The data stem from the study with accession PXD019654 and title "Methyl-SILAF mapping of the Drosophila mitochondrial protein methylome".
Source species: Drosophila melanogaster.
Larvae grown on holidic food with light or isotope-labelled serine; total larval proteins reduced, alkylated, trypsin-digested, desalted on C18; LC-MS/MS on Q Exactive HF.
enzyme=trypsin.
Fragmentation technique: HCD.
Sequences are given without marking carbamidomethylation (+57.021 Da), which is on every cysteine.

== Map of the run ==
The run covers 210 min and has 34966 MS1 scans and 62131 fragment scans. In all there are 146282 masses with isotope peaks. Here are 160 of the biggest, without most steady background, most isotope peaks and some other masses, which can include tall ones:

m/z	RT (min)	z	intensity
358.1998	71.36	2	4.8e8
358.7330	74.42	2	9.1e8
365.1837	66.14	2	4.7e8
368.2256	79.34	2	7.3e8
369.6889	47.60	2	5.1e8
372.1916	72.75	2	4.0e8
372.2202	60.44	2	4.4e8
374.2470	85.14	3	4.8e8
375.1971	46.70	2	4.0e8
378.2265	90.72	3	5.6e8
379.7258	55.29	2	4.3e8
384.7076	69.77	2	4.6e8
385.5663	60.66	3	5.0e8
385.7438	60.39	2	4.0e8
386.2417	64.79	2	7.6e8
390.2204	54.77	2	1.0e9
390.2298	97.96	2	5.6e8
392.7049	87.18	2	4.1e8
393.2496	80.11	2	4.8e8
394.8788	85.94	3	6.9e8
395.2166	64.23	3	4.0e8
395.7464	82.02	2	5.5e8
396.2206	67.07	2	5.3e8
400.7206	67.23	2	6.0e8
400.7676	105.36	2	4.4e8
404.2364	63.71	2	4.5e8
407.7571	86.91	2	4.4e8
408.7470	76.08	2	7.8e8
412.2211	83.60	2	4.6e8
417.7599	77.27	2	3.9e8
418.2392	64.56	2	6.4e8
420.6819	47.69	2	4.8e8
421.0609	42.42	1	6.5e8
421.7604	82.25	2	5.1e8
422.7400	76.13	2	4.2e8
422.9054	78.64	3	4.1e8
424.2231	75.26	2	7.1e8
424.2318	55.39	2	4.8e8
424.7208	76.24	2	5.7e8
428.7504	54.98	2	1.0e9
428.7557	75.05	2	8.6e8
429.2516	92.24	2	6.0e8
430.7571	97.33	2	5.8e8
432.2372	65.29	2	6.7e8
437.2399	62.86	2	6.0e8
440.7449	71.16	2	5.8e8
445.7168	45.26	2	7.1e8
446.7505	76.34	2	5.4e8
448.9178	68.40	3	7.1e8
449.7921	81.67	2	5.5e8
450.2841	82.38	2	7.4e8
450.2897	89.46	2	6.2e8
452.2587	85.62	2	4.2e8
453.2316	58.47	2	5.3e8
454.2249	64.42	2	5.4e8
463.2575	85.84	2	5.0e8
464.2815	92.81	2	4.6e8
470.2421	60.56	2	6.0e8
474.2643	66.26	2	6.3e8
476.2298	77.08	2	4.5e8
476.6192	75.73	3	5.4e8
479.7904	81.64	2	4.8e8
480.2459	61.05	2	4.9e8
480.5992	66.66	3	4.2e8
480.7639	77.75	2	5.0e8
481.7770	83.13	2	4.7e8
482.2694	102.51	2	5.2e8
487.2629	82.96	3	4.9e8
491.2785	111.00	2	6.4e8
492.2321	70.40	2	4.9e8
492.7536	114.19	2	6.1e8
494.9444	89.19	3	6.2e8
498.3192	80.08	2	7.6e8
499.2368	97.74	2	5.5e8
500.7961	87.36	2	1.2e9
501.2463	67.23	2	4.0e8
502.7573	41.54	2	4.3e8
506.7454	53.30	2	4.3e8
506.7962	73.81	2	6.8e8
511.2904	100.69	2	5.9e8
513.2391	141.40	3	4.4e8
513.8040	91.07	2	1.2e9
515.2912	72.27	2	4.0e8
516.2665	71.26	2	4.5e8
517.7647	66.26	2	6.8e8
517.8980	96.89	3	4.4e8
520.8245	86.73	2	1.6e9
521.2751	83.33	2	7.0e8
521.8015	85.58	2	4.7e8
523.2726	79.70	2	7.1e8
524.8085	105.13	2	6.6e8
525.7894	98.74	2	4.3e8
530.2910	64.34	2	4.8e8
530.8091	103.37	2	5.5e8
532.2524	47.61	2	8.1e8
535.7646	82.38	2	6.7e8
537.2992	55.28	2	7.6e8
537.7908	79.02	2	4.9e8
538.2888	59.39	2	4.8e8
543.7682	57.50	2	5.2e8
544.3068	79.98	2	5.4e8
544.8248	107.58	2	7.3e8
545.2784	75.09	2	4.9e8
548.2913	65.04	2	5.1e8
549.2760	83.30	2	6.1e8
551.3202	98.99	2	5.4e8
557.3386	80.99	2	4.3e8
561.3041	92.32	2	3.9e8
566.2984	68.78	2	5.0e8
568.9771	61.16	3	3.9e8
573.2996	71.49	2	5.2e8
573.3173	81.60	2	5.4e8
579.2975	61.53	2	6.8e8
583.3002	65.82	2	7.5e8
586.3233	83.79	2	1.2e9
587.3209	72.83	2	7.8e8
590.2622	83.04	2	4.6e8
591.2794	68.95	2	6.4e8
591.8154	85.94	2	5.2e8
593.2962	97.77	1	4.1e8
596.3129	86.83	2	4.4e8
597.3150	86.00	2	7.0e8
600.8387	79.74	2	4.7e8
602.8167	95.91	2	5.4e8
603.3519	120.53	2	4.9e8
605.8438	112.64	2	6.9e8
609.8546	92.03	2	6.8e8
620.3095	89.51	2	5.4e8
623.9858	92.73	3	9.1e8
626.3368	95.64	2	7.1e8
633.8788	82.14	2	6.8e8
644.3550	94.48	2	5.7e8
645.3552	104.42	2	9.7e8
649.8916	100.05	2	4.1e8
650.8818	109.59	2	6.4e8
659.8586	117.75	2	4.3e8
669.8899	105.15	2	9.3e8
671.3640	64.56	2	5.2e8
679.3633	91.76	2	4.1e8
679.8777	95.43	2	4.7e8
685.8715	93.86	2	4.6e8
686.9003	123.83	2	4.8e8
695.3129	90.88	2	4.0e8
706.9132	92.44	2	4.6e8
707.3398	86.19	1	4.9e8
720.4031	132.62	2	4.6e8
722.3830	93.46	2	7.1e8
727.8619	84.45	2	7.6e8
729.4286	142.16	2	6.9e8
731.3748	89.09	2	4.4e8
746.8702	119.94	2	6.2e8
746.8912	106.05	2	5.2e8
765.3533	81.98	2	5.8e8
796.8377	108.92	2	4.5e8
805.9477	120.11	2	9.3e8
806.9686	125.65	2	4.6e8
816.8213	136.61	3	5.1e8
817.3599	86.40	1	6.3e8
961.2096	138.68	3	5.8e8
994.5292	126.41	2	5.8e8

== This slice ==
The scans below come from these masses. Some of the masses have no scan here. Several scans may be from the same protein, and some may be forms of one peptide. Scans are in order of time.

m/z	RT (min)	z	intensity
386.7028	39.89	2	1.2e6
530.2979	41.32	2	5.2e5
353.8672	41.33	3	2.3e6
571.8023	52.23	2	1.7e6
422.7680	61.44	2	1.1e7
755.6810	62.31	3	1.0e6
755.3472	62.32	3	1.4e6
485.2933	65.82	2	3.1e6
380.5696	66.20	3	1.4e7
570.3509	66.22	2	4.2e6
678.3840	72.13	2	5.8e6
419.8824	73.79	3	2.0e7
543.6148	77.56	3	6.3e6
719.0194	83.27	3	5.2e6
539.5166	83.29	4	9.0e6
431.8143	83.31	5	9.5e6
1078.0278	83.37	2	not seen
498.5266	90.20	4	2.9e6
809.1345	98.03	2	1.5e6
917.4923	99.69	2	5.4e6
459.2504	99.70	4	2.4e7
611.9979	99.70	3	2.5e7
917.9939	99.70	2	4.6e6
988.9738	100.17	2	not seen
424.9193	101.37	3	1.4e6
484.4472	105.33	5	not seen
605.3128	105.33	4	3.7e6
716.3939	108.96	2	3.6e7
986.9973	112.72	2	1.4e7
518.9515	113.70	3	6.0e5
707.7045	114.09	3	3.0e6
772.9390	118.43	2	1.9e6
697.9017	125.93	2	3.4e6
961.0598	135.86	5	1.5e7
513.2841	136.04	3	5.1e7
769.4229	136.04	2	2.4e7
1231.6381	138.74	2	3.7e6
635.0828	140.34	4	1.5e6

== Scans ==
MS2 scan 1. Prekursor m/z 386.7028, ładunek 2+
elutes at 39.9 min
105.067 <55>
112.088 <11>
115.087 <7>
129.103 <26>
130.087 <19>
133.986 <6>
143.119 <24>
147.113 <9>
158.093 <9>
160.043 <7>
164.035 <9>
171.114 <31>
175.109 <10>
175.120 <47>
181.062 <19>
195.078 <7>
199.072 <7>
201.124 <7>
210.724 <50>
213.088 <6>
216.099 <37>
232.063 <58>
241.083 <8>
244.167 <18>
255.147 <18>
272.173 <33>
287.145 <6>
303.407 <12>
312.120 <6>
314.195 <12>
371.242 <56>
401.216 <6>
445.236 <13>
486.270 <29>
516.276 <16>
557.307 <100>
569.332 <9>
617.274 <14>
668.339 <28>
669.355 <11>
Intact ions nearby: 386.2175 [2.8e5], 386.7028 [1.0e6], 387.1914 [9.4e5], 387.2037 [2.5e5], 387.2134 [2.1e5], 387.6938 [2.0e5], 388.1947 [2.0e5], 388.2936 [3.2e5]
Peak labels:
175.120 y1
272.173 y2
371.242 y3
486.270 y4
557.307 y5
216.099 b2
158.093 y1-NH3
255.147 y2-NH3
668.339 y6-NH3
199.072 b2-NH3
112.088 immonium R-NH3
Candidate: SQADVPR - 99%
From: Bifunctional coenzyme A synthase (Q29QT3)

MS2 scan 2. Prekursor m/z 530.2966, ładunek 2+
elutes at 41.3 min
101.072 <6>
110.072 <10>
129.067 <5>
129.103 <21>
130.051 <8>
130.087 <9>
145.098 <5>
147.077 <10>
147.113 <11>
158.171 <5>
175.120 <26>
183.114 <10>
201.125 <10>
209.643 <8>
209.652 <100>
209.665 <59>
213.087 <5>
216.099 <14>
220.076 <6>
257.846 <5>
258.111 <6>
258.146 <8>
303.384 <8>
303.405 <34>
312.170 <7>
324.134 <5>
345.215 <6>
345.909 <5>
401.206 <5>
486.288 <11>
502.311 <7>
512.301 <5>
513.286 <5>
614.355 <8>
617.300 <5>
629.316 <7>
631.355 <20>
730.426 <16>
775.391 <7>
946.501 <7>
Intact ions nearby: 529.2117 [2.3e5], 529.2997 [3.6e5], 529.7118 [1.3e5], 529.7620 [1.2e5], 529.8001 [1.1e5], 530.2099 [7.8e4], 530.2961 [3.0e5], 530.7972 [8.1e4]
Peak labels:
175.120 y1
502.311 y4
631.355 y5
730.426 y6
946.501 y8
201.125 b2
629.316 b6
183.114 b2-H2O
101.072 immonium Q
Candidate: LSEVEAQKR - 99%
From: Bifunctional coenzyme A synthase (Q29QT3)

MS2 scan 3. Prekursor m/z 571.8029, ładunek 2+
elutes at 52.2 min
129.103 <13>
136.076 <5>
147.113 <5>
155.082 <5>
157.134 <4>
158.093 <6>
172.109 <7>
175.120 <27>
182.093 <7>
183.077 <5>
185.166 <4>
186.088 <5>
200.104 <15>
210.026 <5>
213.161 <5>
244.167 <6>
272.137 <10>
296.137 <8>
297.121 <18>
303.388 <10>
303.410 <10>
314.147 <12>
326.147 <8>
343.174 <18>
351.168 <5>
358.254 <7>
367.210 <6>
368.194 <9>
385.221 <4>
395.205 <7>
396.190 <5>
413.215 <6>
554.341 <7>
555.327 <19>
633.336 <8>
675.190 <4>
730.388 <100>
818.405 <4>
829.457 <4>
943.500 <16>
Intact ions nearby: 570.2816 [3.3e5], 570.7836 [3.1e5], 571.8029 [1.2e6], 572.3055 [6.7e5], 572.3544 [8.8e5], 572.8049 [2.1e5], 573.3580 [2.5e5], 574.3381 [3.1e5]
Peak labels:
175.120 y1
633.336 y7
730.388 y8
829.457 y9
943.500 y10
200.104 b2
314.147 b3
413.215 b4
158.093 y1-NH3
385.221 y4-NH3
182.093 b2-H2O
183.077 b2-NH3
296.137 b3-H2O
297.121 b3-NH3
395.205 b4-H2O
396.190 b4-NH3
172.109 a2
155.082 int. PG
186.088 int. AN
368.194 int. NVPG
Candidate: QANVPGSSVAGR - 90%
From: RE35124p (BEST:HL05962, Q7JY89)

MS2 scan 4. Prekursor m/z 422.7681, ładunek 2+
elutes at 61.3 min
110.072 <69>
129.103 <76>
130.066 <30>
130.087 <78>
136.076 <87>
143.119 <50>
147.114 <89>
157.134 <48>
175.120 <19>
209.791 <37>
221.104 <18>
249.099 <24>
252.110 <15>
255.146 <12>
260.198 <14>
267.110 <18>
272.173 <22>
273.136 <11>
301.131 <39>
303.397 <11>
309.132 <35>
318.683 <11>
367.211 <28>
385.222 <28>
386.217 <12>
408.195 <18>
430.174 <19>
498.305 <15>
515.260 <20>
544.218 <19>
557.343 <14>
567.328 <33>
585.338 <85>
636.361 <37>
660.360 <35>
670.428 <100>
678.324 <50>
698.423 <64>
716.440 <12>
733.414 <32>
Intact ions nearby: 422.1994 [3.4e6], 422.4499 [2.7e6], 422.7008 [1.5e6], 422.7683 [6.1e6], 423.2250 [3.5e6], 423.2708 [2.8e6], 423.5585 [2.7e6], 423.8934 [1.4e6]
Peak labels:
147.114 y1
260.198 y2
385.222 b3
498.305 b4
585.338 b5
698.423 b6
129.103 y1-H2O
130.087 y1-NH3
367.211 b3-H2O
567.328 b5-H2O
557.343 a5
670.428 a6
Candidate: IRDISLK - 95%
From: Glycine cleavage system P protein (Gldc, Q9VH09)

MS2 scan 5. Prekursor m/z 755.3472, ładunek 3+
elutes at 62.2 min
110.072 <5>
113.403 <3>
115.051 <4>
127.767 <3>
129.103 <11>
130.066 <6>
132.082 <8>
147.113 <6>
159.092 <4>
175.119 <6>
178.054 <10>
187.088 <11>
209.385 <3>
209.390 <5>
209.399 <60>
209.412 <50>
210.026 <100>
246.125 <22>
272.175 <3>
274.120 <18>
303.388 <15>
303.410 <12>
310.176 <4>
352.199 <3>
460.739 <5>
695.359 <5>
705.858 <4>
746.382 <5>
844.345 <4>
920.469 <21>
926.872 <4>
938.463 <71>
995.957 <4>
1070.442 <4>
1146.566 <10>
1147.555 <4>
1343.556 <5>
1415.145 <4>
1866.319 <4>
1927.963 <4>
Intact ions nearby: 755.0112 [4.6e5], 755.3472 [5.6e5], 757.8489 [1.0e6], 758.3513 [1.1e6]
Peak labels:
147.113 y1
695.359 y7
920.469 y10
460.739 y10 2+
1146.566 y12
274.120 b2
1343.556 b12
129.103 y1-H2O
246.125 a2
110.072 immonium H
159.092 immonium W
Candidate: SWSTSSQHTDPEPGATSSVSSK via the M+1 peak - 60%
From: RE35124p (BEST:HL05962, Q7JY89), if the peptide is right

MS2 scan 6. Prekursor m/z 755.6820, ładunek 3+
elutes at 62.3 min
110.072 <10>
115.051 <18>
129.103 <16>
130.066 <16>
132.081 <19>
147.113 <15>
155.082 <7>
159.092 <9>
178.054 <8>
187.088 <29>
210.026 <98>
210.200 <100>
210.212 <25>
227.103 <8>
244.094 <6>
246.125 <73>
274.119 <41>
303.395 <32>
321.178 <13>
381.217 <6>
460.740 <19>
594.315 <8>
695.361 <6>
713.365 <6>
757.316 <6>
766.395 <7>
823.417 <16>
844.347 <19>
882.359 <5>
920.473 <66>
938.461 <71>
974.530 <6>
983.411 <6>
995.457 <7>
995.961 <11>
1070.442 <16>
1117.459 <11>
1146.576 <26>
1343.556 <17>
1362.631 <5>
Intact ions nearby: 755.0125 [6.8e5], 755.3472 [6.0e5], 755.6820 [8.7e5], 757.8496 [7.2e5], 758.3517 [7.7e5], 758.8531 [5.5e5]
Peak labels:
147.113 y1
321.178 y3
594.315 y6
695.361 y7
766.395 y8
823.417 y9
920.473 y10
460.740 y10 2+
1146.576 y12
995.457 y20 2+
274.119 b2
1117.459 b10
1343.556 b12
129.103 y1-H2O
246.125 a2
110.072 immonium H
159.092 immonium W
995.961 y20 2+ M+1
Candidate: SWSTSSQHTDPEPGATSSVSSK via the M+2 peak - 90%
From: RE35124p (BEST:HL05962, Q7JY89)

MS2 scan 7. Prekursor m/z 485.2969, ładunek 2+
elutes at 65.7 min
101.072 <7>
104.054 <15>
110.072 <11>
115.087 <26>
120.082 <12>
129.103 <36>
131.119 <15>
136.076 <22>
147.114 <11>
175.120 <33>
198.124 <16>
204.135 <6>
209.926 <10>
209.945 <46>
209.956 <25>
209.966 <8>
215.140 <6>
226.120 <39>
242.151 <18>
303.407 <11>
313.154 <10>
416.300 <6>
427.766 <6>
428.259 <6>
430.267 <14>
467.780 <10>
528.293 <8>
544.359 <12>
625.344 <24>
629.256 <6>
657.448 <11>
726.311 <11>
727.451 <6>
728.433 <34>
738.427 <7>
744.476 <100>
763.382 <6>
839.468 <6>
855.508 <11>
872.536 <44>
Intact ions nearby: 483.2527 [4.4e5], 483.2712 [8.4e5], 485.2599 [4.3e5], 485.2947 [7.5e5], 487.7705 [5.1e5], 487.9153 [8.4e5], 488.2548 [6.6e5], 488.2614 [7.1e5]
Peak labels:
175.120 y1
416.300 y3
544.359 y4
657.448 y5
744.476 y6
872.536 y7
226.120 b2
313.154 b3
727.451 y6-NH3
855.508 y7-NH3
427.766 y7-H2O 2+
428.259 y7-NH3 2+
198.124 a2
242.151 int. IQ
101.072 immonium Q
Candidate: PQSIQLKR - 99%
From: Glycine cleavage system P protein (Gldc, Q9VH09)

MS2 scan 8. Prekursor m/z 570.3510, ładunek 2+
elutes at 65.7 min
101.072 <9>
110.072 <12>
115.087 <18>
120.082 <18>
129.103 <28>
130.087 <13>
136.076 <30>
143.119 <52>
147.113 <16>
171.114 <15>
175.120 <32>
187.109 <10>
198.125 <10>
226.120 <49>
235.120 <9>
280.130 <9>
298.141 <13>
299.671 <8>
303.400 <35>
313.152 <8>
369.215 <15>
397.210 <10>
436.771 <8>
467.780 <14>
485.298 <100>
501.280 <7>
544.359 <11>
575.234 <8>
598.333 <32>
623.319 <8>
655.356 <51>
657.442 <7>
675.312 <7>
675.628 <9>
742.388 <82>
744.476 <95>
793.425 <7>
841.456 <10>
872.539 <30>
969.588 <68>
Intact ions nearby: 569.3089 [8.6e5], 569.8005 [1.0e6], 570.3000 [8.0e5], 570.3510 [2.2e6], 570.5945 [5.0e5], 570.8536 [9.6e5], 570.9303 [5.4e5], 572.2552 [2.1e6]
Relative to scan 7, this peptide measures about 170.11 Da heavier. The peaks in common include scan 7's y1, y4, y5, y6 and y7.
Peak labels:
175.120 y1
544.359 y4
657.442 y5
744.476 y6
872.539 y7
436.771 y7 2+
969.588 y8
485.298 y8 2+
171.114 b2
143.119 a2
198.125 int. PQ-CO
226.120 int. PQ
313.152 int. PQS
101.072 immonium Q
Candidate: AVPQSIQLKR - 99%
From: Glycine cleavage system P protein (Gldc, Q9VH09)

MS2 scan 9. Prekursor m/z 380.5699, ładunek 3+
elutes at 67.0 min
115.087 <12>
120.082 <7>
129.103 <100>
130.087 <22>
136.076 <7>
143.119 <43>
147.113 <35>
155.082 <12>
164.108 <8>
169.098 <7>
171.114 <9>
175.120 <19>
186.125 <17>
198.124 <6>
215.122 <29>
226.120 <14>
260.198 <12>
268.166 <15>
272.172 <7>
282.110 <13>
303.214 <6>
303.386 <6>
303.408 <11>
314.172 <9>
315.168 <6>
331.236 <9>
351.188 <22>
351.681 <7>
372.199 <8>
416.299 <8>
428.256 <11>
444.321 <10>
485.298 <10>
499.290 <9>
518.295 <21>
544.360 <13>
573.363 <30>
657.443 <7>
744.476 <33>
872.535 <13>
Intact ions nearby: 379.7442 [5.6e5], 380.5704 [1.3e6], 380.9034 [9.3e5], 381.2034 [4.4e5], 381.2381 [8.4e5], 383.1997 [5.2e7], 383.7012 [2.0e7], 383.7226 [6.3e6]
Same neutral mass as scan 8, in a different charge state. Recurring here: that scan's b2, y1, y4, y5, y6, y7 and y8 2+.
Peak labels:
175.120 y1
303.214 y2
416.299 y3
544.360 y4
657.443 y5
744.476 y6
872.535 y7
485.298 y8 2+
171.114 b2
268.166 b3
428.256 y7-NH3 2+
143.119 a2
Candidate: AVPQSIQLKR - 99%
From: Glycine cleavage system P protein (Gldc, Q9VH09)

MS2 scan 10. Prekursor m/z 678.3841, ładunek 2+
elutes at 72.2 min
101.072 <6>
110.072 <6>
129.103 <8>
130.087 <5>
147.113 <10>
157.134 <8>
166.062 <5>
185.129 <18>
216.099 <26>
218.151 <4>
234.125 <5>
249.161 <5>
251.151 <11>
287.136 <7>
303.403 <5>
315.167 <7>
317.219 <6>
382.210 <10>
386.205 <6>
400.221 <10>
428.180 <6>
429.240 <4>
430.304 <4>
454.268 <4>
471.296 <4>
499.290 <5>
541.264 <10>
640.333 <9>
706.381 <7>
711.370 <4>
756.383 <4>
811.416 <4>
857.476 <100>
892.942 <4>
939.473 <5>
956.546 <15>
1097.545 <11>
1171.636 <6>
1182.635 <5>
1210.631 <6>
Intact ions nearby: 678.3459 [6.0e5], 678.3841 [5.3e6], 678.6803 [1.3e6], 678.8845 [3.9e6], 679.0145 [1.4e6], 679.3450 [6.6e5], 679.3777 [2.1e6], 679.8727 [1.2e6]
Peak labels:
147.113 y1
218.151 y2
317.219 y3
430.304 y4
857.476 y8
429.240 y8 2+
956.546 y9
1171.636 y11
185.129 b2
400.221 b4
499.290 b5
129.103 y1-H2O
130.087 y1-NH3
382.210 b4-H2O
157.134 a2
471.296 a5
216.099 int. SQ
287.136 int. ASQ
315.167 int. SQV
386.205 int. ASQV
428.180 int. PNSE
541.264 int. PNSEI
640.333 int. PNSEIV
101.072 immonium Q
Candidate: LASQVPNSEIVAK - 99%
From: Bifunctional coenzyme A synthase (Q29QT3)

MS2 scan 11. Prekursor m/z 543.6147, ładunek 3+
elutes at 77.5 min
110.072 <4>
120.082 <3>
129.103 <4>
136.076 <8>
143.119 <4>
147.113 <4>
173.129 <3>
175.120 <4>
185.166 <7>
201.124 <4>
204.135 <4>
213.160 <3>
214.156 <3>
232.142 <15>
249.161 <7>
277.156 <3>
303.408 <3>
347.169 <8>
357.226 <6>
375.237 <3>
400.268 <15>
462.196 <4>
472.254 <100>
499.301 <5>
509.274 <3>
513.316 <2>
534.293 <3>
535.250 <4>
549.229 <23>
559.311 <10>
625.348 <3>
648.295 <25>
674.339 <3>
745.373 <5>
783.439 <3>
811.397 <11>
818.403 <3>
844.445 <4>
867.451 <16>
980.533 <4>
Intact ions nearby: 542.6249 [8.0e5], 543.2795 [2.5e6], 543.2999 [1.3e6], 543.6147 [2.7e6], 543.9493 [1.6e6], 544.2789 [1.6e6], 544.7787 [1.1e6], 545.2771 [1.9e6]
Peak labels:
175.120 y1
232.142 y2
347.169 y3
462.196 y4
549.229 y5
648.295 y6
818.403 y8
213.160 b2
625.348 b5
867.451 b8
980.533 b9
185.166 a2
110.072 immonium H
120.082 immonium F
Candidate: IVQHFGQGIVSDDGR via the M+1 peak - 99%
From: Bifunctional coenzyme A synthase (Q29QT3)

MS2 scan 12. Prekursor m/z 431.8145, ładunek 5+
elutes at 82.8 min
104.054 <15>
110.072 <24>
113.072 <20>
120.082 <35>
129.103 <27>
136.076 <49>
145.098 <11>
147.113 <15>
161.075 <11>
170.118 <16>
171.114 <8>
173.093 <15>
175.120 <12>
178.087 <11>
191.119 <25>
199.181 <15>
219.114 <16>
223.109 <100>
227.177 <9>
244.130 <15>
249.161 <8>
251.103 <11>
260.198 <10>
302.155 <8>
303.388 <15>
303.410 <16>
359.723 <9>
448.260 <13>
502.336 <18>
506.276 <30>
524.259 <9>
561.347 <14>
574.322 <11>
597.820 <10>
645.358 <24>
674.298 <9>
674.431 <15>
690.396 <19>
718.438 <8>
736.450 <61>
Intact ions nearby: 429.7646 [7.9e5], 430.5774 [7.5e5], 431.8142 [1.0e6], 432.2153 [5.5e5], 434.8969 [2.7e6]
Peak labels:
175.120 y1
502.336 y4
736.450 y6
251.103 b2
718.438 y6-H2O
359.723 y6-H2O 2+
223.109 a2
171.114 int. IG
199.181 int. II-CO
227.177 int. II
302.155 int. IGM
104.054 immonium M
110.072 immonium H
136.076 immonium Y
Candidate: SYIGMGYHNCHVPHTIIR - 60%
From: Glycine cleavage system P protein (Gldc, Q9VH09), if the peptide is right

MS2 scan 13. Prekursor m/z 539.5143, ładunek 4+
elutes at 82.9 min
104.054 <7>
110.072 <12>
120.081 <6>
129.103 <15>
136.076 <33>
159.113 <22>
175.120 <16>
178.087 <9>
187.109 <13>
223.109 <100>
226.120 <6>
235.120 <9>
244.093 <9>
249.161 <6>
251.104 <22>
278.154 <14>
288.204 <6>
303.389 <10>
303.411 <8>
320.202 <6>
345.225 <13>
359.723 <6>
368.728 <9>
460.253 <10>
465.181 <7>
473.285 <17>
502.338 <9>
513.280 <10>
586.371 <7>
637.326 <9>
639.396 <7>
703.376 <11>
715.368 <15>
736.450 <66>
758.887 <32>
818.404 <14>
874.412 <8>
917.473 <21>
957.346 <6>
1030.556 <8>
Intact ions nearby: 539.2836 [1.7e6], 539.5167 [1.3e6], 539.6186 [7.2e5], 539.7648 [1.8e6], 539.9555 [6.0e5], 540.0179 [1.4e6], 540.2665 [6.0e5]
Peak labels:
175.120 y1
288.204 y2
502.338 y4
639.396 y5
320.202 y5 2+
736.450 y6
368.728 y6 2+
251.104 b2
359.723 y6-H2O 2+
223.109 a2
235.120 int. PH
104.054 immonium M
110.072 immonium H
136.076 immonium Y
Candidate: SYIGMGYHNCHVPHTIIR - 90%
From: Glycine cleavage system P protein (Gldc, Q9VH09)

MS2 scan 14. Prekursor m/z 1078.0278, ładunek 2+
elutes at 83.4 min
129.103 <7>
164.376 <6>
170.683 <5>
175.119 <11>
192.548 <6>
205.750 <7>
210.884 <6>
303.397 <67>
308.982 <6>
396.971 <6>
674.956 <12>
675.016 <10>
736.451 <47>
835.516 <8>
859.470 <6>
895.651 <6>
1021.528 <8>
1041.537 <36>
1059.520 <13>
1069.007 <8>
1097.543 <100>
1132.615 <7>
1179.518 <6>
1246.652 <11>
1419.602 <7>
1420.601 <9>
Peak labels:
175.119 y1
736.451 y6
835.516 y7
1132.615 y9
1246.652 y10
1419.602 b12
1069.007 precursor-H2O 2+
1420.601 b12 M+1
Candidate: SYIGMGYHNCHVPHTIIR - 90%
From: Glycine cleavage system P protein (Gldc, Q9VH09)

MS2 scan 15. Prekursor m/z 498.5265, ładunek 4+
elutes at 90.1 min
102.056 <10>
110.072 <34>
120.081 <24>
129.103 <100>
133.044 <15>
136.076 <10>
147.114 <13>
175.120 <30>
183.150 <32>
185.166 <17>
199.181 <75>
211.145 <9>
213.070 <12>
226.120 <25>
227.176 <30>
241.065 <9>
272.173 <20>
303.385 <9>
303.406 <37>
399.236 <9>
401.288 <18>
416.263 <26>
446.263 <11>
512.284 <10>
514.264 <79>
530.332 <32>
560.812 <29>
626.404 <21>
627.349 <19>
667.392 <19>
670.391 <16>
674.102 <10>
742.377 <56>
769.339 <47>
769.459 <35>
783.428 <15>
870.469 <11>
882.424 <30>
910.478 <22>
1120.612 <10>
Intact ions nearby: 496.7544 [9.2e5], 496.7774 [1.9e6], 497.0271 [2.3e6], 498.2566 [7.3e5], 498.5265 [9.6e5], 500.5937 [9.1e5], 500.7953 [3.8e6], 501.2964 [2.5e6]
Peak labels:
175.120 y1
401.288 y3
530.332 y4
667.392 y5
910.478 y7
512.284 y8 2+
1120.612 y9
560.812 y9 2+
399.236 b3
514.264 b4
627.349 b5
742.377 b6
870.469 b7
102.056 immonium E
110.072 immonium H
Candidate: RELDLDKPLNEHELIR via the M+1 peak - 99%
From: Glycine cleavage system P protein (Gldc, Q9VH09)

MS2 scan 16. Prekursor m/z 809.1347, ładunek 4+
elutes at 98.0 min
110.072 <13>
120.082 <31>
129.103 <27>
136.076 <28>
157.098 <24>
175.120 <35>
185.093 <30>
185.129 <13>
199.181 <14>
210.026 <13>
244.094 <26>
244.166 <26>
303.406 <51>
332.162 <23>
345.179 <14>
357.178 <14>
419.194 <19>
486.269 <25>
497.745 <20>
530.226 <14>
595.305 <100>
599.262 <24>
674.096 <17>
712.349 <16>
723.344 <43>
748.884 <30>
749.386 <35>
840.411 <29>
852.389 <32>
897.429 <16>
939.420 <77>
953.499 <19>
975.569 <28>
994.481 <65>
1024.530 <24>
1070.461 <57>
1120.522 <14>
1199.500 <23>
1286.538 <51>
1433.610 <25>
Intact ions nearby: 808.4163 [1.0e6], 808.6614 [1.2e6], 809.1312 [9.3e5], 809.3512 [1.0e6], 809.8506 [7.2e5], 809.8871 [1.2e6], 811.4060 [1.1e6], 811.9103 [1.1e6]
Peak labels:
175.120 y1
599.262 y4
712.349 y5
840.411 y6
897.429 y7
994.481 y8
497.745 y8 2+
185.129 b2
110.072 immonium H
136.076 immonium Y
Candidate: LANMGAHVIDCDKVAHDVYEPGQLCYTR via the M+1 peak - 80%; alternatively LAN[Deamidated]MGAHVIDCDKVAHDVYEPGQLCYTR - 5%
From: Bifunctional coenzyme A synthase (Q29QT3)

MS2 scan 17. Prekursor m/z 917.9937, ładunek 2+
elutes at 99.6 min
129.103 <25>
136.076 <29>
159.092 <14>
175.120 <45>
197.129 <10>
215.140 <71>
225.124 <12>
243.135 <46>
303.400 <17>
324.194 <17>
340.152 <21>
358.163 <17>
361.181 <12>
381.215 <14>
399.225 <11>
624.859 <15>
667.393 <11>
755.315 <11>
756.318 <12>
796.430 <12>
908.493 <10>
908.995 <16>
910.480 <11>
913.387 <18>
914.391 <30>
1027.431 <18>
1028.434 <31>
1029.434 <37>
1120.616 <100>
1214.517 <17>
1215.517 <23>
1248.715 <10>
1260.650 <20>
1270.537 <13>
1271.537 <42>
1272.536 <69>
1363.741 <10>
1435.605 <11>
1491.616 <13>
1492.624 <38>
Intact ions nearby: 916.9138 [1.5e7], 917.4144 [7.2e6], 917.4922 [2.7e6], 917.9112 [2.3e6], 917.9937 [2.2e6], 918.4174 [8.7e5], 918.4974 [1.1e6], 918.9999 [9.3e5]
Peak labels:
175.120 y1
667.393 y5
796.430 y6
910.480 y7
1120.616 y9
1248.715 y10
624.859 y10 2+
1363.741 y11
243.135 b2
358.163 b3
225.124 b2-H2O
340.152 b3-H2O
215.140 a2
908.493 precursor-H2O 2+
908.995 precursor-H2O 2+ M+1
Candidate: ELDLDKPLNEHELIR via the M+1 peak - 99%
From: Glycine cleavage system P protein (Gldc, Q9VH09)

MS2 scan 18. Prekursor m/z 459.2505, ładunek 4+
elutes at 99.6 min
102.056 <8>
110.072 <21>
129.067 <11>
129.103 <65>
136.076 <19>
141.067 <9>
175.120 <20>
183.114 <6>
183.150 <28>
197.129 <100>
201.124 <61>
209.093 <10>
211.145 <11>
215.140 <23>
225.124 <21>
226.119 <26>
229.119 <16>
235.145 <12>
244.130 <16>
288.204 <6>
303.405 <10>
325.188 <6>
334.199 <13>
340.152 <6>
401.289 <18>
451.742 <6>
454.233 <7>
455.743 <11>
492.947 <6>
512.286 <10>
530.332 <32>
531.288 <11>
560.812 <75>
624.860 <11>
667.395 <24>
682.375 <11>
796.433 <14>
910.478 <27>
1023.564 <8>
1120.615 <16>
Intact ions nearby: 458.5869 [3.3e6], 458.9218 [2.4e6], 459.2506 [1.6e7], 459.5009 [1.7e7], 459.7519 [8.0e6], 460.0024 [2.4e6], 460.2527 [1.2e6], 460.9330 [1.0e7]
Peak labels:
175.120 y1
288.204 y2
401.289 y3
530.332 y4
667.395 y5
334.199 y5 2+
796.433 y6
910.478 y7
455.743 y7 2+
1023.564 y8
512.286 y8 2+
1120.615 y9
560.812 y9 2+
624.860 y10 2+
682.375 y11 2+
492.947 y12 3+
531.288 y13 3+
225.124 b2-H2O
340.152 b3-H2O
102.056 a1
215.140 a2
183.150 int. PL-CO
201.124 int. LD-CO
211.145 int. PL
229.119 int. LD
244.130 int. DK
325.188 int. PLN
454.233 int. PLNE
110.072 immonium H
Candidate: ELDLDKPLNEHELIR - 99%
From: Glycine cleavage system P protein (Gldc, Q9VH09)

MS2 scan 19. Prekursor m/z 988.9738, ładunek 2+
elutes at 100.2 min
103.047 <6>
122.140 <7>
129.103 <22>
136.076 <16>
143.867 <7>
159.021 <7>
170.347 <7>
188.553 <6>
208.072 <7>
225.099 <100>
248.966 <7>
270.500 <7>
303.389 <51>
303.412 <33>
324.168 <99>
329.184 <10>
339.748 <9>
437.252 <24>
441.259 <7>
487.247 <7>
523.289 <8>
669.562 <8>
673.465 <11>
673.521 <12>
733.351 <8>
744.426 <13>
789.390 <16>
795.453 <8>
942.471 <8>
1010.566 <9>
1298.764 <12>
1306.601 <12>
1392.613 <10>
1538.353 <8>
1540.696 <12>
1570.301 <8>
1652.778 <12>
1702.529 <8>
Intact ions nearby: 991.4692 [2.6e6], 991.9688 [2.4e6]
Peak labels:
523.289 y4
789.390 y6
1392.613 y11
1652.778 y13
225.099 b2
324.168 b3
437.252 b4
129.103 y1-H2O
1306.601 b11-H2O
Candidate: SHVIFSSQWDHEFTQK via the M+1 peak - 90%
From: Bifunctional coenzyme A synthase (Q29QT3)

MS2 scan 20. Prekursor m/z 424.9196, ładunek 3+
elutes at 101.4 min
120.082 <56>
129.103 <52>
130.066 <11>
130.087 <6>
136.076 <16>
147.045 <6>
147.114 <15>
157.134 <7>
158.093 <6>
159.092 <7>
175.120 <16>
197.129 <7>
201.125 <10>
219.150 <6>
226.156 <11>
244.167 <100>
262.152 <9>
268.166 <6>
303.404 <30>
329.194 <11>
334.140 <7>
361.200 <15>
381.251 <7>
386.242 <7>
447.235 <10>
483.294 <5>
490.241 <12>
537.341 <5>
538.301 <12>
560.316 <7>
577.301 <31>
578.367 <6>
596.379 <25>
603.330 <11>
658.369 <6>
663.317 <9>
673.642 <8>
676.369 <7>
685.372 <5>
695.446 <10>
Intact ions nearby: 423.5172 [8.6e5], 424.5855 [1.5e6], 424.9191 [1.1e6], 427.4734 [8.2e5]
Peak labels:
147.114 y1
244.167 y2
577.301 y5
676.369 y6
386.242 b4
483.294 b5
596.379 b6
695.446 b7
129.103 y1-H2O
130.087 y1-NH3
226.156 y2-H2O
578.367 b6-H2O
268.166 int. LGP
334.140 int. FAD
381.251 int. LGPL
120.082 immonium F
Candidate: SKLGPLVFADPK via the M+1 peak - 99%
From: Bifunctional coenzyme A synthase (Q29QT3)

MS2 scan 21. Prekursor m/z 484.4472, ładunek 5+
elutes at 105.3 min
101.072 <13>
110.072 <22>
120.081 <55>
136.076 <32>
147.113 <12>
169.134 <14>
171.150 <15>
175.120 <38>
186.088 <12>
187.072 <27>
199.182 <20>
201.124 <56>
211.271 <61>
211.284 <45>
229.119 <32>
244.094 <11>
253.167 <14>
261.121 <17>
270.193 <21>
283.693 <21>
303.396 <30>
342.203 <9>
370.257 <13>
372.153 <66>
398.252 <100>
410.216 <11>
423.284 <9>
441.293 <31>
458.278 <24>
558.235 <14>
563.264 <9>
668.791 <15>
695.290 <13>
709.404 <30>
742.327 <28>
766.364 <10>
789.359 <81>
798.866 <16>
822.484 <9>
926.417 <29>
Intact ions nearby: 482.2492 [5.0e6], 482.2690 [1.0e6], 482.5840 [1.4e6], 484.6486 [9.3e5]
Peak labels:
175.120 y1
563.264 y4
789.359 y6
926.417 y7
668.791 y11 2+
742.327 y12 2+
798.866 y13 2+
270.193 b2
398.252 b3
709.404 b6
822.484 b7
253.167 b2-NH3
370.257 a3
187.072 int. DA
201.124 int. DL-CO
229.119 int. DL
342.203 int. DLI
101.072 immonium Q
110.072 immonium H
120.081 immonium F
Candidate: LRQPVDLIFSDAHHPELCDR - 99%
From: Bifunctional coenzyme A synthase (Q29QT3)

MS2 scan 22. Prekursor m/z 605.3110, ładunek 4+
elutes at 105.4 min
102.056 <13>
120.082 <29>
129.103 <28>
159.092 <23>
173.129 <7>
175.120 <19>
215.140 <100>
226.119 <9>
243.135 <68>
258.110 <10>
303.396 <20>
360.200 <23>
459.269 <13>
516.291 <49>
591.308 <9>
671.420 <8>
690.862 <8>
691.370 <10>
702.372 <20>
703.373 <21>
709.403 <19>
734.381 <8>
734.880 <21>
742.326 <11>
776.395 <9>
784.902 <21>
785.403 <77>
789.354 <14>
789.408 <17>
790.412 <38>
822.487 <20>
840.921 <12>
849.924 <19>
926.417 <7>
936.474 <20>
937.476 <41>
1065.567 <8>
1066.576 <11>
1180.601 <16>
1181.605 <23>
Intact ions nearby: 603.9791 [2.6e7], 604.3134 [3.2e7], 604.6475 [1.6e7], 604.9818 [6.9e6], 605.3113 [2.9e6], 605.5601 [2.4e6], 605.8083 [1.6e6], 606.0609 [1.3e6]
Same neutral mass as scan 21, at another charge and at about the same time. Shared peaks include scan 21's b6, b7, y1, y6, y7 and y12 2+.
Peak labels:
175.120 y1
789.354 y6
926.417 y7
742.326 y12 2+
709.403 b6
822.487 b7
102.056 immonium E
120.082 immonium F
Candidate: LRQPVDLIFSDAHHPELCDR - 90%
From: Bifunctional coenzyme A synthase (Q29QT3)
Another precursor seems to contribute: LETSSIDKFSWGVANR (3+, m/z 603.98): b2 243.135, y3 360.200, y4 459.269, y5 516.291, y6 702.372, y7 789.408, y8 936.474

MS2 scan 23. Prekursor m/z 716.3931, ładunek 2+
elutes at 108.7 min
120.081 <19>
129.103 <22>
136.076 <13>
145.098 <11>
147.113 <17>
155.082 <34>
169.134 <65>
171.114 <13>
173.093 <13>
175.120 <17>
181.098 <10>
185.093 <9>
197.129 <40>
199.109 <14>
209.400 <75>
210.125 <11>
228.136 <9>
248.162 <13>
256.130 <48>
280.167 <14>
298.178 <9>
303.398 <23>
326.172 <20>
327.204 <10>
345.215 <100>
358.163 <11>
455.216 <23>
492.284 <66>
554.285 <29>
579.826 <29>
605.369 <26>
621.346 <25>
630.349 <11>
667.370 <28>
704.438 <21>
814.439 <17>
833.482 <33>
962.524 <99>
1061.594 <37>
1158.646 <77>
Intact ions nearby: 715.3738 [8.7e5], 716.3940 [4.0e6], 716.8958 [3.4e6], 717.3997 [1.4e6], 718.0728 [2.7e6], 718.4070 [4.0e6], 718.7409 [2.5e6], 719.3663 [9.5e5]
Peak labels:
147.113 y1
248.162 y2
345.215 y3
492.284 y4
605.369 y5
704.438 y6
833.482 y7
962.524 y8
1061.594 y9
1158.646 y10
579.826 y10 2+
630.349 y11 2+
173.093 b2
129.103 y1-H2O
327.204 y3-H2O
621.346 y11-H2O 2+
155.082 b2-H2O
256.130 b3-H2O
145.098 a2
169.134 int. PV-CO
171.114 int. TP-CO
181.098 int. TP-H2O
197.129 int. PV
199.109 int. TP
280.167 int. TPV-H2O
298.178 int. TPV
326.172 int. PVE
358.163 int. VEE
455.216 int. PVEE
554.285 int. PVEEV
667.370 int. PVEEVI
120.081 immonium F
Candidate: ATTPVEEVIFPTK - 99%
From: Glycine cleavage system P protein (Gldc, Q9VH09)

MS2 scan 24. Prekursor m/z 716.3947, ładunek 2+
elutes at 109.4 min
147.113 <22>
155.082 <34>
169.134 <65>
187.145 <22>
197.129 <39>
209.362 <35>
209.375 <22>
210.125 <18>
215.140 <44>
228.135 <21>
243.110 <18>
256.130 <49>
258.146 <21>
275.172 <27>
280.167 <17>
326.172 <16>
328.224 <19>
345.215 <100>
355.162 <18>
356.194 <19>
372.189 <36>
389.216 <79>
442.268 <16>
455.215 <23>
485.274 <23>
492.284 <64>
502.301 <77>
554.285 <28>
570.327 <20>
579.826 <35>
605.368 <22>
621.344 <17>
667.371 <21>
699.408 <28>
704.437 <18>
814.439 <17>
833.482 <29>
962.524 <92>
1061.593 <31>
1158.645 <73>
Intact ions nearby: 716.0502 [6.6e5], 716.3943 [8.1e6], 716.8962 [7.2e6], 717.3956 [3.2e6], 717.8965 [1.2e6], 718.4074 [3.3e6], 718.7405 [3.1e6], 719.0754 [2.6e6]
The same precursor as scan 23. Shared peaks include scan 23's y4, y5, y6, y7, y8, y9, y10 and y10 2+.
Peak labels:
147.113 y1
345.215 y3
492.284 y4
605.368 y5
704.437 y6
833.482 y7
962.524 y8
1061.593 y9
1158.645 y10
579.826 y10 2+
621.344 y11-H2O 2+
155.082 b2-H2O
256.130 b3-H2O
169.134 int. PV-CO
197.129 int. PV
326.172 int. PVE
455.215 int. PVEE
554.285 int. PVEEV
667.371 int. PVEEVI
Candidate: ATTPVEEVIFPTK - 99%
From: Glycine cleavage system P protein (Gldc, Q9VH09)

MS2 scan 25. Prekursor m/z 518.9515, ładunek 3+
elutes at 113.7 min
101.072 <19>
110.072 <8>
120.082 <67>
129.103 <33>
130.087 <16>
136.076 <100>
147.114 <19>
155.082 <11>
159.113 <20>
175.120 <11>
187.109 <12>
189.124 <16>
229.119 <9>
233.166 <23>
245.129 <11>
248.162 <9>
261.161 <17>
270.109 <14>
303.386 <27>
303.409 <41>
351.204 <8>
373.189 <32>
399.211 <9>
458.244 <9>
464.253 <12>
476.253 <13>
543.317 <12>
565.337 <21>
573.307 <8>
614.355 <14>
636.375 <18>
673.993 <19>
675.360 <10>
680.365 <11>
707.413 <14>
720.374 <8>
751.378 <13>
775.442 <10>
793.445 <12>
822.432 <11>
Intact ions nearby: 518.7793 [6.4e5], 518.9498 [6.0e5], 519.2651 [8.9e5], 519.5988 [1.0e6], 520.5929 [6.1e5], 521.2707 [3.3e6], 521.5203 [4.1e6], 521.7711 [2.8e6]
Peak labels:
147.114 y1
351.204 y3
565.337 y5
680.365 y6
793.445 y7
543.317 b5
614.355 b6
129.103 y1-H2O
130.087 y1-NH3
775.442 y7-H2O
120.082 immonium F
Candidate: KTDVVAM[Oxidation]LDTLGFK via the M+1 peak - 99%
From: Glycine cleavage system P protein (Gldc, Q9VH09)

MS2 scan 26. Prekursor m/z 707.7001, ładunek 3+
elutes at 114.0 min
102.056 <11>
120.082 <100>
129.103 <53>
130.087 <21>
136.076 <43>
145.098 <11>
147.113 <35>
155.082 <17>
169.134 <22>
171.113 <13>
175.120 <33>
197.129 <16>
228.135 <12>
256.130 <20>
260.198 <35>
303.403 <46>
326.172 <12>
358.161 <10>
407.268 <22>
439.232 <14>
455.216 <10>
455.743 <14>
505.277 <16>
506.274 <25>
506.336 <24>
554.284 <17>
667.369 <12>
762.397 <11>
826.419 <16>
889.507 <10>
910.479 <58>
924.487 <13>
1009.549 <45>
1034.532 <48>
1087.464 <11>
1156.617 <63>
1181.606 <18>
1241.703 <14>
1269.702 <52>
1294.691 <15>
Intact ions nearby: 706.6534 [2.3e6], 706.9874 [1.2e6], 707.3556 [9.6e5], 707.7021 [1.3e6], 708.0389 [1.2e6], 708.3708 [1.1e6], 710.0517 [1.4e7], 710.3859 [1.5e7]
Relative to scan 24, this peptide measures about 689.30 Da heavier. Shifted by that mass, divided by the ion's charge: that scan's y3 to 1034.532 (y9 here), y4 to 1181.606 (y10 here), y5 to 1294.691 (y11 here), y10 2+ to 924.487 (y16 2+ here).
Peak labels:
175.120 y1
506.274 y4
1034.532 y9
1181.606 y10
1294.691 y11
826.419 y14 2+
924.487 y16 2+
155.082 b2-H2O
256.130 b3-H2O
145.098 a2
326.172 int. PVE
358.161 int. VEE
455.216 int. PVEE
554.284 int. PVEEV
667.369 int. PVEEVI
102.056 immonium E
120.082 immonium F
Candidate: ATTPVEEVIFPTKSDFPSR - 90%
From: Glycine cleavage system P protein (Gldc, Q9VH09)

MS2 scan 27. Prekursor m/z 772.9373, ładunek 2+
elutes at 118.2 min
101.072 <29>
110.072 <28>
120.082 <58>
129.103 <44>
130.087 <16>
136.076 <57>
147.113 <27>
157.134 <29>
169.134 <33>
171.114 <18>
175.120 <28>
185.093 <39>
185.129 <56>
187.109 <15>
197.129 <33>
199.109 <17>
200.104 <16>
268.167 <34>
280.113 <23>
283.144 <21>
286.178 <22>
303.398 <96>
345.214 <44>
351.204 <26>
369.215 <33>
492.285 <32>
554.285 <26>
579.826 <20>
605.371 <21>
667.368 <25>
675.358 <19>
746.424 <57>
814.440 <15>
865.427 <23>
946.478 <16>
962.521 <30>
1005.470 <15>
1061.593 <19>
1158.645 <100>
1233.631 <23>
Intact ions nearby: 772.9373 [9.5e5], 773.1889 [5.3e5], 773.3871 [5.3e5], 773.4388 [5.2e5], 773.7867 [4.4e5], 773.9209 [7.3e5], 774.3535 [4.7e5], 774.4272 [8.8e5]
Relative to scan 24, the neutral mass is about 113.09 Da heavier. Recurring here: that scan's y1, y3, y4, y5, y8, y9, y10 and y10 2+.
Peak labels:
147.113 y1
345.214 y3
492.285 y4
605.371 y5
962.521 y8
1061.593 y9
1158.645 y10
579.826 y10 2+
185.129 b2
286.178 b3
129.103 y1-H2O
130.087 y1-NH3
268.167 b3-H2O
369.215 b4-H2O
157.134 a2
169.134 int. PV-CO
171.114 int. TP-CO
197.129 int. PV
199.109 int. TP
554.285 int. PVEEV
667.368 int. PVEEVI
120.082 immonium F
Candidate: LATTPVEEVIFPTK - 99%
From: Glycine cleavage system P protein (Gldc, Q9VH09)

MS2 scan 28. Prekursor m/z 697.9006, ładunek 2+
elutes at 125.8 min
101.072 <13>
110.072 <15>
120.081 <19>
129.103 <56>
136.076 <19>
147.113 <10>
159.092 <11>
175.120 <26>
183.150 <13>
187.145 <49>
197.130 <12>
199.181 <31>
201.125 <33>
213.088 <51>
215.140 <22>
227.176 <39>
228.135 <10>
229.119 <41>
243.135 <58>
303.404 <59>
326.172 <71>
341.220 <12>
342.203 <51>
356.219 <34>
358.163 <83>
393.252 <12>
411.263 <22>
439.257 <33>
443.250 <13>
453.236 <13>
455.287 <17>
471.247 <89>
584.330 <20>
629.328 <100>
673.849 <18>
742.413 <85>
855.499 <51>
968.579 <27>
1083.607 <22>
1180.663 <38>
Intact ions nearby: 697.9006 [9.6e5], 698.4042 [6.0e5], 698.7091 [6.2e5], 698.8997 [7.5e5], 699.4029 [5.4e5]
Peak labels:
175.120 y1
629.328 y5
742.413 y6
855.499 y7
968.579 y8
1083.607 y9
1180.663 y10
215.140 b2
197.130 b2-H2O
187.145 a2
326.172 int. LPD
342.203 int. DLI
358.163 int. VEE
439.257 int. LPDL
455.287 int. DLIL
Candidate: TLPDLILPVEER - 99%
From: Bifunctional coenzyme A synthase (Q29QT3)

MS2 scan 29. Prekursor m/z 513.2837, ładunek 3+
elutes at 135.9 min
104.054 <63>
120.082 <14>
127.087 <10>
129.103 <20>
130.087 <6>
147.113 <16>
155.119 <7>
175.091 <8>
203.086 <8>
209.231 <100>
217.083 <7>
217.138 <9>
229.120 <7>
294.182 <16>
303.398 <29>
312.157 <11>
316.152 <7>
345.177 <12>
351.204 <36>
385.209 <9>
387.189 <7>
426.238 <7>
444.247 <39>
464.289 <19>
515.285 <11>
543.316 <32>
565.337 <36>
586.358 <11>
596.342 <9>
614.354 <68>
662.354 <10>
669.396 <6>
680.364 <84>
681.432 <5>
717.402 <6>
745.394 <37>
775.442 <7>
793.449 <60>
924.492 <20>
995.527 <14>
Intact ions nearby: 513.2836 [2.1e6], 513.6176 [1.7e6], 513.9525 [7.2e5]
Peak labels:
147.113 y1
294.182 y2
351.204 y3
464.289 y4
565.337 y5
680.364 y6
793.449 y7
924.492 y8
995.527 y9
345.177 b3
444.247 b4
543.316 b5
614.354 b6
745.394 b7
129.103 y1-H2O
130.087 y1-NH3
662.354 y6-H2O
775.442 y7-H2O
426.238 b4-H2O
596.342 b6-H2O
586.358 a6
717.402 a7
175.091 int. AM-CO
203.086 int. AM
217.083 int. TD
229.120 int. LD
316.152 int. TDV
385.209 int. DVVA
387.189 int. DTLG
104.054 immonium M
120.082 immonium F
Candidate: KTDVVAMLDTLGFK - 99%
From: Glycine cleavage system P protein (Gldc, Q9VH09)

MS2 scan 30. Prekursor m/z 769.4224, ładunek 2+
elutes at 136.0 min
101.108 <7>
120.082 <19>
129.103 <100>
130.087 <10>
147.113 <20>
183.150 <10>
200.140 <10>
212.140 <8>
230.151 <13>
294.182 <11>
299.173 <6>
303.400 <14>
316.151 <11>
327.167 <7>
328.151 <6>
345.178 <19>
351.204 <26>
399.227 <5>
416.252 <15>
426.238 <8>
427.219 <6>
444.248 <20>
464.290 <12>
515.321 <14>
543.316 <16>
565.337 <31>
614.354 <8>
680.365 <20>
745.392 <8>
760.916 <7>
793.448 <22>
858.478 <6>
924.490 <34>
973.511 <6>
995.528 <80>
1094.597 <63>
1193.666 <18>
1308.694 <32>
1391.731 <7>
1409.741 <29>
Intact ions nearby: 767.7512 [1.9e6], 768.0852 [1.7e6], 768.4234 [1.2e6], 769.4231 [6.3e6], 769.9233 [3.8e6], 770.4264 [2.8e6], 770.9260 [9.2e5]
Same neutral mass as scan 29, in a different charge state and at about the same time. Recurring here: scan 29's y2, y3, y4, y5, y6, y7, y8 and y9.
Peak labels:
147.113 y1
294.182 y2
351.204 y3
464.290 y4
565.337 y5
680.365 y6
793.448 y7
924.490 y8
995.528 y9
1094.597 y10
1193.666 y11
1308.694 y12
1409.741 y13
230.151 b2
345.178 b3
444.248 b4
543.316 b5
614.354 b6
745.392 b7
858.478 b8
973.511 b9
1391.731 b13
129.103 y1-H2O
130.087 y1-NH3
212.140 b2-H2O
327.167 b3-H2O
328.151 b3-NH3
426.238 b4-H2O
427.219 b4-NH3
101.108 a1
416.252 a4
515.321 a5
760.916 precursor-NH3 2+
316.151 int. TDV
120.082 immonium F
Candidate: KTDVVAMLDTLGFK - 99%
From: Glycine cleavage system P protein (Gldc, Q9VH09)

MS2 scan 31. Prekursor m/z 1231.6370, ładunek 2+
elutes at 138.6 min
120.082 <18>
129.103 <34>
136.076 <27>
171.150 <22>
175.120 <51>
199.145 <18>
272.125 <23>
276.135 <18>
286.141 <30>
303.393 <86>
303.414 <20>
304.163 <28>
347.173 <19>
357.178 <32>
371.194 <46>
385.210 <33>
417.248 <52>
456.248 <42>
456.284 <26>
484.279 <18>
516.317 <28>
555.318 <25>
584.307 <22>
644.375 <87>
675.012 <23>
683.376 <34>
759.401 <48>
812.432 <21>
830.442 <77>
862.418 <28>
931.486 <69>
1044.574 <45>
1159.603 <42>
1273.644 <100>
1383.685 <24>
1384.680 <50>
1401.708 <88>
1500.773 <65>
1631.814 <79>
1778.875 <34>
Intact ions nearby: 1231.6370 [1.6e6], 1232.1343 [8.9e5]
Peak labels: none
Candidate: unidentified

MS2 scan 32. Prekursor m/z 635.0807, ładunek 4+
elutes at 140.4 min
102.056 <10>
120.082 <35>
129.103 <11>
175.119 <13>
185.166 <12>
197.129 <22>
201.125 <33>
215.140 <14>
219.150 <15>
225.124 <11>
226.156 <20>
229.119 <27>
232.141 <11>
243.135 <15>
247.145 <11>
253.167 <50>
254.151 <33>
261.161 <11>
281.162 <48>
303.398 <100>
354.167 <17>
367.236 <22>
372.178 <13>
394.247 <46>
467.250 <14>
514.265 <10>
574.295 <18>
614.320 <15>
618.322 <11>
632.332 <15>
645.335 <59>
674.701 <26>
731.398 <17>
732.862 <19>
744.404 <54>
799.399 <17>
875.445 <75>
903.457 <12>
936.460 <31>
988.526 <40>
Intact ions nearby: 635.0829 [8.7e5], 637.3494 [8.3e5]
Peak labels:
514.265 y4
799.399 y7
936.460 y8
732.862 y13 2+
903.457 y16 2+
243.135 b2
372.178 b3
632.332 b5
731.398 b6
129.103 y1-H2O
225.124 b2-H2O
354.167 b3-H2O
467.250 b4-H2O
614.320 b5-H2O
102.056 a1
215.140 a2
120.082 immonium F
Candidate: ELEIFVIDIVESNVHDGIHETK via the M+1 peak - 90%
From: Bifunctional coenzyme A synthase (Q29QT3)

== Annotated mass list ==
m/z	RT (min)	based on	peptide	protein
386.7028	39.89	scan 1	SQADVPR	Bifunctional coenzyme A synthase (Q29QT3)
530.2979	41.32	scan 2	LSEVEAQKR	Bifunctional coenzyme A synthase (Q29QT3)
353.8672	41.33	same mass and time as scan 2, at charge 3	LSEVEAQKR	Bifunctional coenzyme A synthase (Q29QT3)
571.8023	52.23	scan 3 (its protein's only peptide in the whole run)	QANVPGSSVAGR	RE35124p (Q7JY89) (rests on one peptide)
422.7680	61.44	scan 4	IRDISLK	Gldc
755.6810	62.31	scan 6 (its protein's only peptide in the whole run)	SWSTSSQHTDPEPGATSSVSSK via the M+2 peak	RE35124p (Q7JY89) (rests on one peptide)
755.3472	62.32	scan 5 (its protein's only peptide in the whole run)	SWSTSSQHTDPEPGATSSVSSK via the M+1 peak (uncertain)	RE35124p (Q7JY89), if the peptide is right (rests on one peptide)
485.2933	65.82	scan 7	PQSIQLKR	Gldc
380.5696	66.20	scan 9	AVPQSIQLKR	Gldc
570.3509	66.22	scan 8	AVPQSIQLKR	Gldc
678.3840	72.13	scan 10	LASQVPNSEIVAK	Bifunctional coenzyme A synthase (Q29QT3)
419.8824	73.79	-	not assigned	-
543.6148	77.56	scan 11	IVQHFGQGIVSDDGR via the M+1 peak	Bifunctional coenzyme A synthase (Q29QT3)
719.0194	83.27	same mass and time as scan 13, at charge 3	SYIGMGYHNCHVPHTIIR	Gldc
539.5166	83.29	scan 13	SYIGMGYHNCHVPHTIIR	Gldc
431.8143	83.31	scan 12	SYIGMGYHNCHVPHTIIR (uncertain)	Gldc, if the peptide is right
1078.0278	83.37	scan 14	SYIGMGYHNCHVPHTIIR	Gldc
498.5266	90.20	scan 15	RELDLDKPLNEHELIR via the M+1 peak	Gldc
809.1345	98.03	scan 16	LANMGAHVIDCDKVAHDVYEPGQLCYTR via the M+1 peak (uncertain)	Bifunctional coenzyme A synthase (Q29QT3)
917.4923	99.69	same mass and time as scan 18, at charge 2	ELDLDKPLNEHELIR	Gldc
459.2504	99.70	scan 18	ELDLDKPLNEHELIR	Gldc
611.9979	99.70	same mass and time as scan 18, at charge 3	ELDLDKPLNEHELIR	Gldc
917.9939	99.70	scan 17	ELDLDKPLNEHELIR via the M+1 peak	Gldc
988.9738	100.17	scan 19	SHVIFSSQWDHEFTQK via the M+1 peak	Bifunctional coenzyme A synthase (Q29QT3)
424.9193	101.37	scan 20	SKLGPLVFADPK via the M+1 peak	Bifunctional coenzyme A synthase (Q29QT3)
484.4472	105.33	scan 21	LRQPVDLIFSDAHHPELCDR	Bifunctional coenzyme A synthase (Q29QT3)
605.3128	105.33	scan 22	LRQPVDLIFSDAHHPELCDR	Bifunctional coenzyme A synthase (Q29QT3)
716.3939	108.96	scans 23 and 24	ATTPVEEVIFPTK	Gldc
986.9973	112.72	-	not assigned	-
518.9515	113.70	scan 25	KTDVVAM[Oxidation]LDTLGFK via the M+1 peak	Gldc
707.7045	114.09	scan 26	ATTPVEEVIFPTKSDFPSR	Gldc
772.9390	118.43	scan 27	LATTPVEEVIFPTK	Gldc
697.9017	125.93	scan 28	TLPDLILPVEER	Bifunctional coenzyme A synthase (Q29QT3)
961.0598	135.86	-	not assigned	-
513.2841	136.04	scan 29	KTDVVAMLDTLGFK	Gldc
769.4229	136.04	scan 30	KTDVVAMLDTLGFK	Gldc
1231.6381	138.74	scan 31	not assigned	-
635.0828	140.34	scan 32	ELEIFVIDIVESNVHDGIHETK via the M+1 peak	Bifunctional coenzyme A synthase (Q29QT3)

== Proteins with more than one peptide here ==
- Scans 1, 2, 10, 11, 16, 19, 20, 21, 22, 28 and 32: 10 peptides of Bifunctional coenzyme A synthase (Q29QT3). These scans cover residues 101-120, 200-211, 273-294, 342-384, 388-399, 425-431 and 472-509 of its 529 residues.
- Scans 3 and 6: 2 peptides of RE35124p (BEST:HL05962, Q7JY89). These scans cover residues 22-33 and 37-58 of its 80 residues. Scan 5 may belong here too.
- Scans 4, 7, 8, 9, 13, 14, 15, 17, 18, 23, 24, 25, 26, 27, 29 and 30: 10 peptides of Glycine cleavage system P protein (Gldc, Q9VH09). These scans cover residues 21-40, 46-59, 68-92, 94-100 and 106-123 of its 985 residues. Scan 12 may belong here too.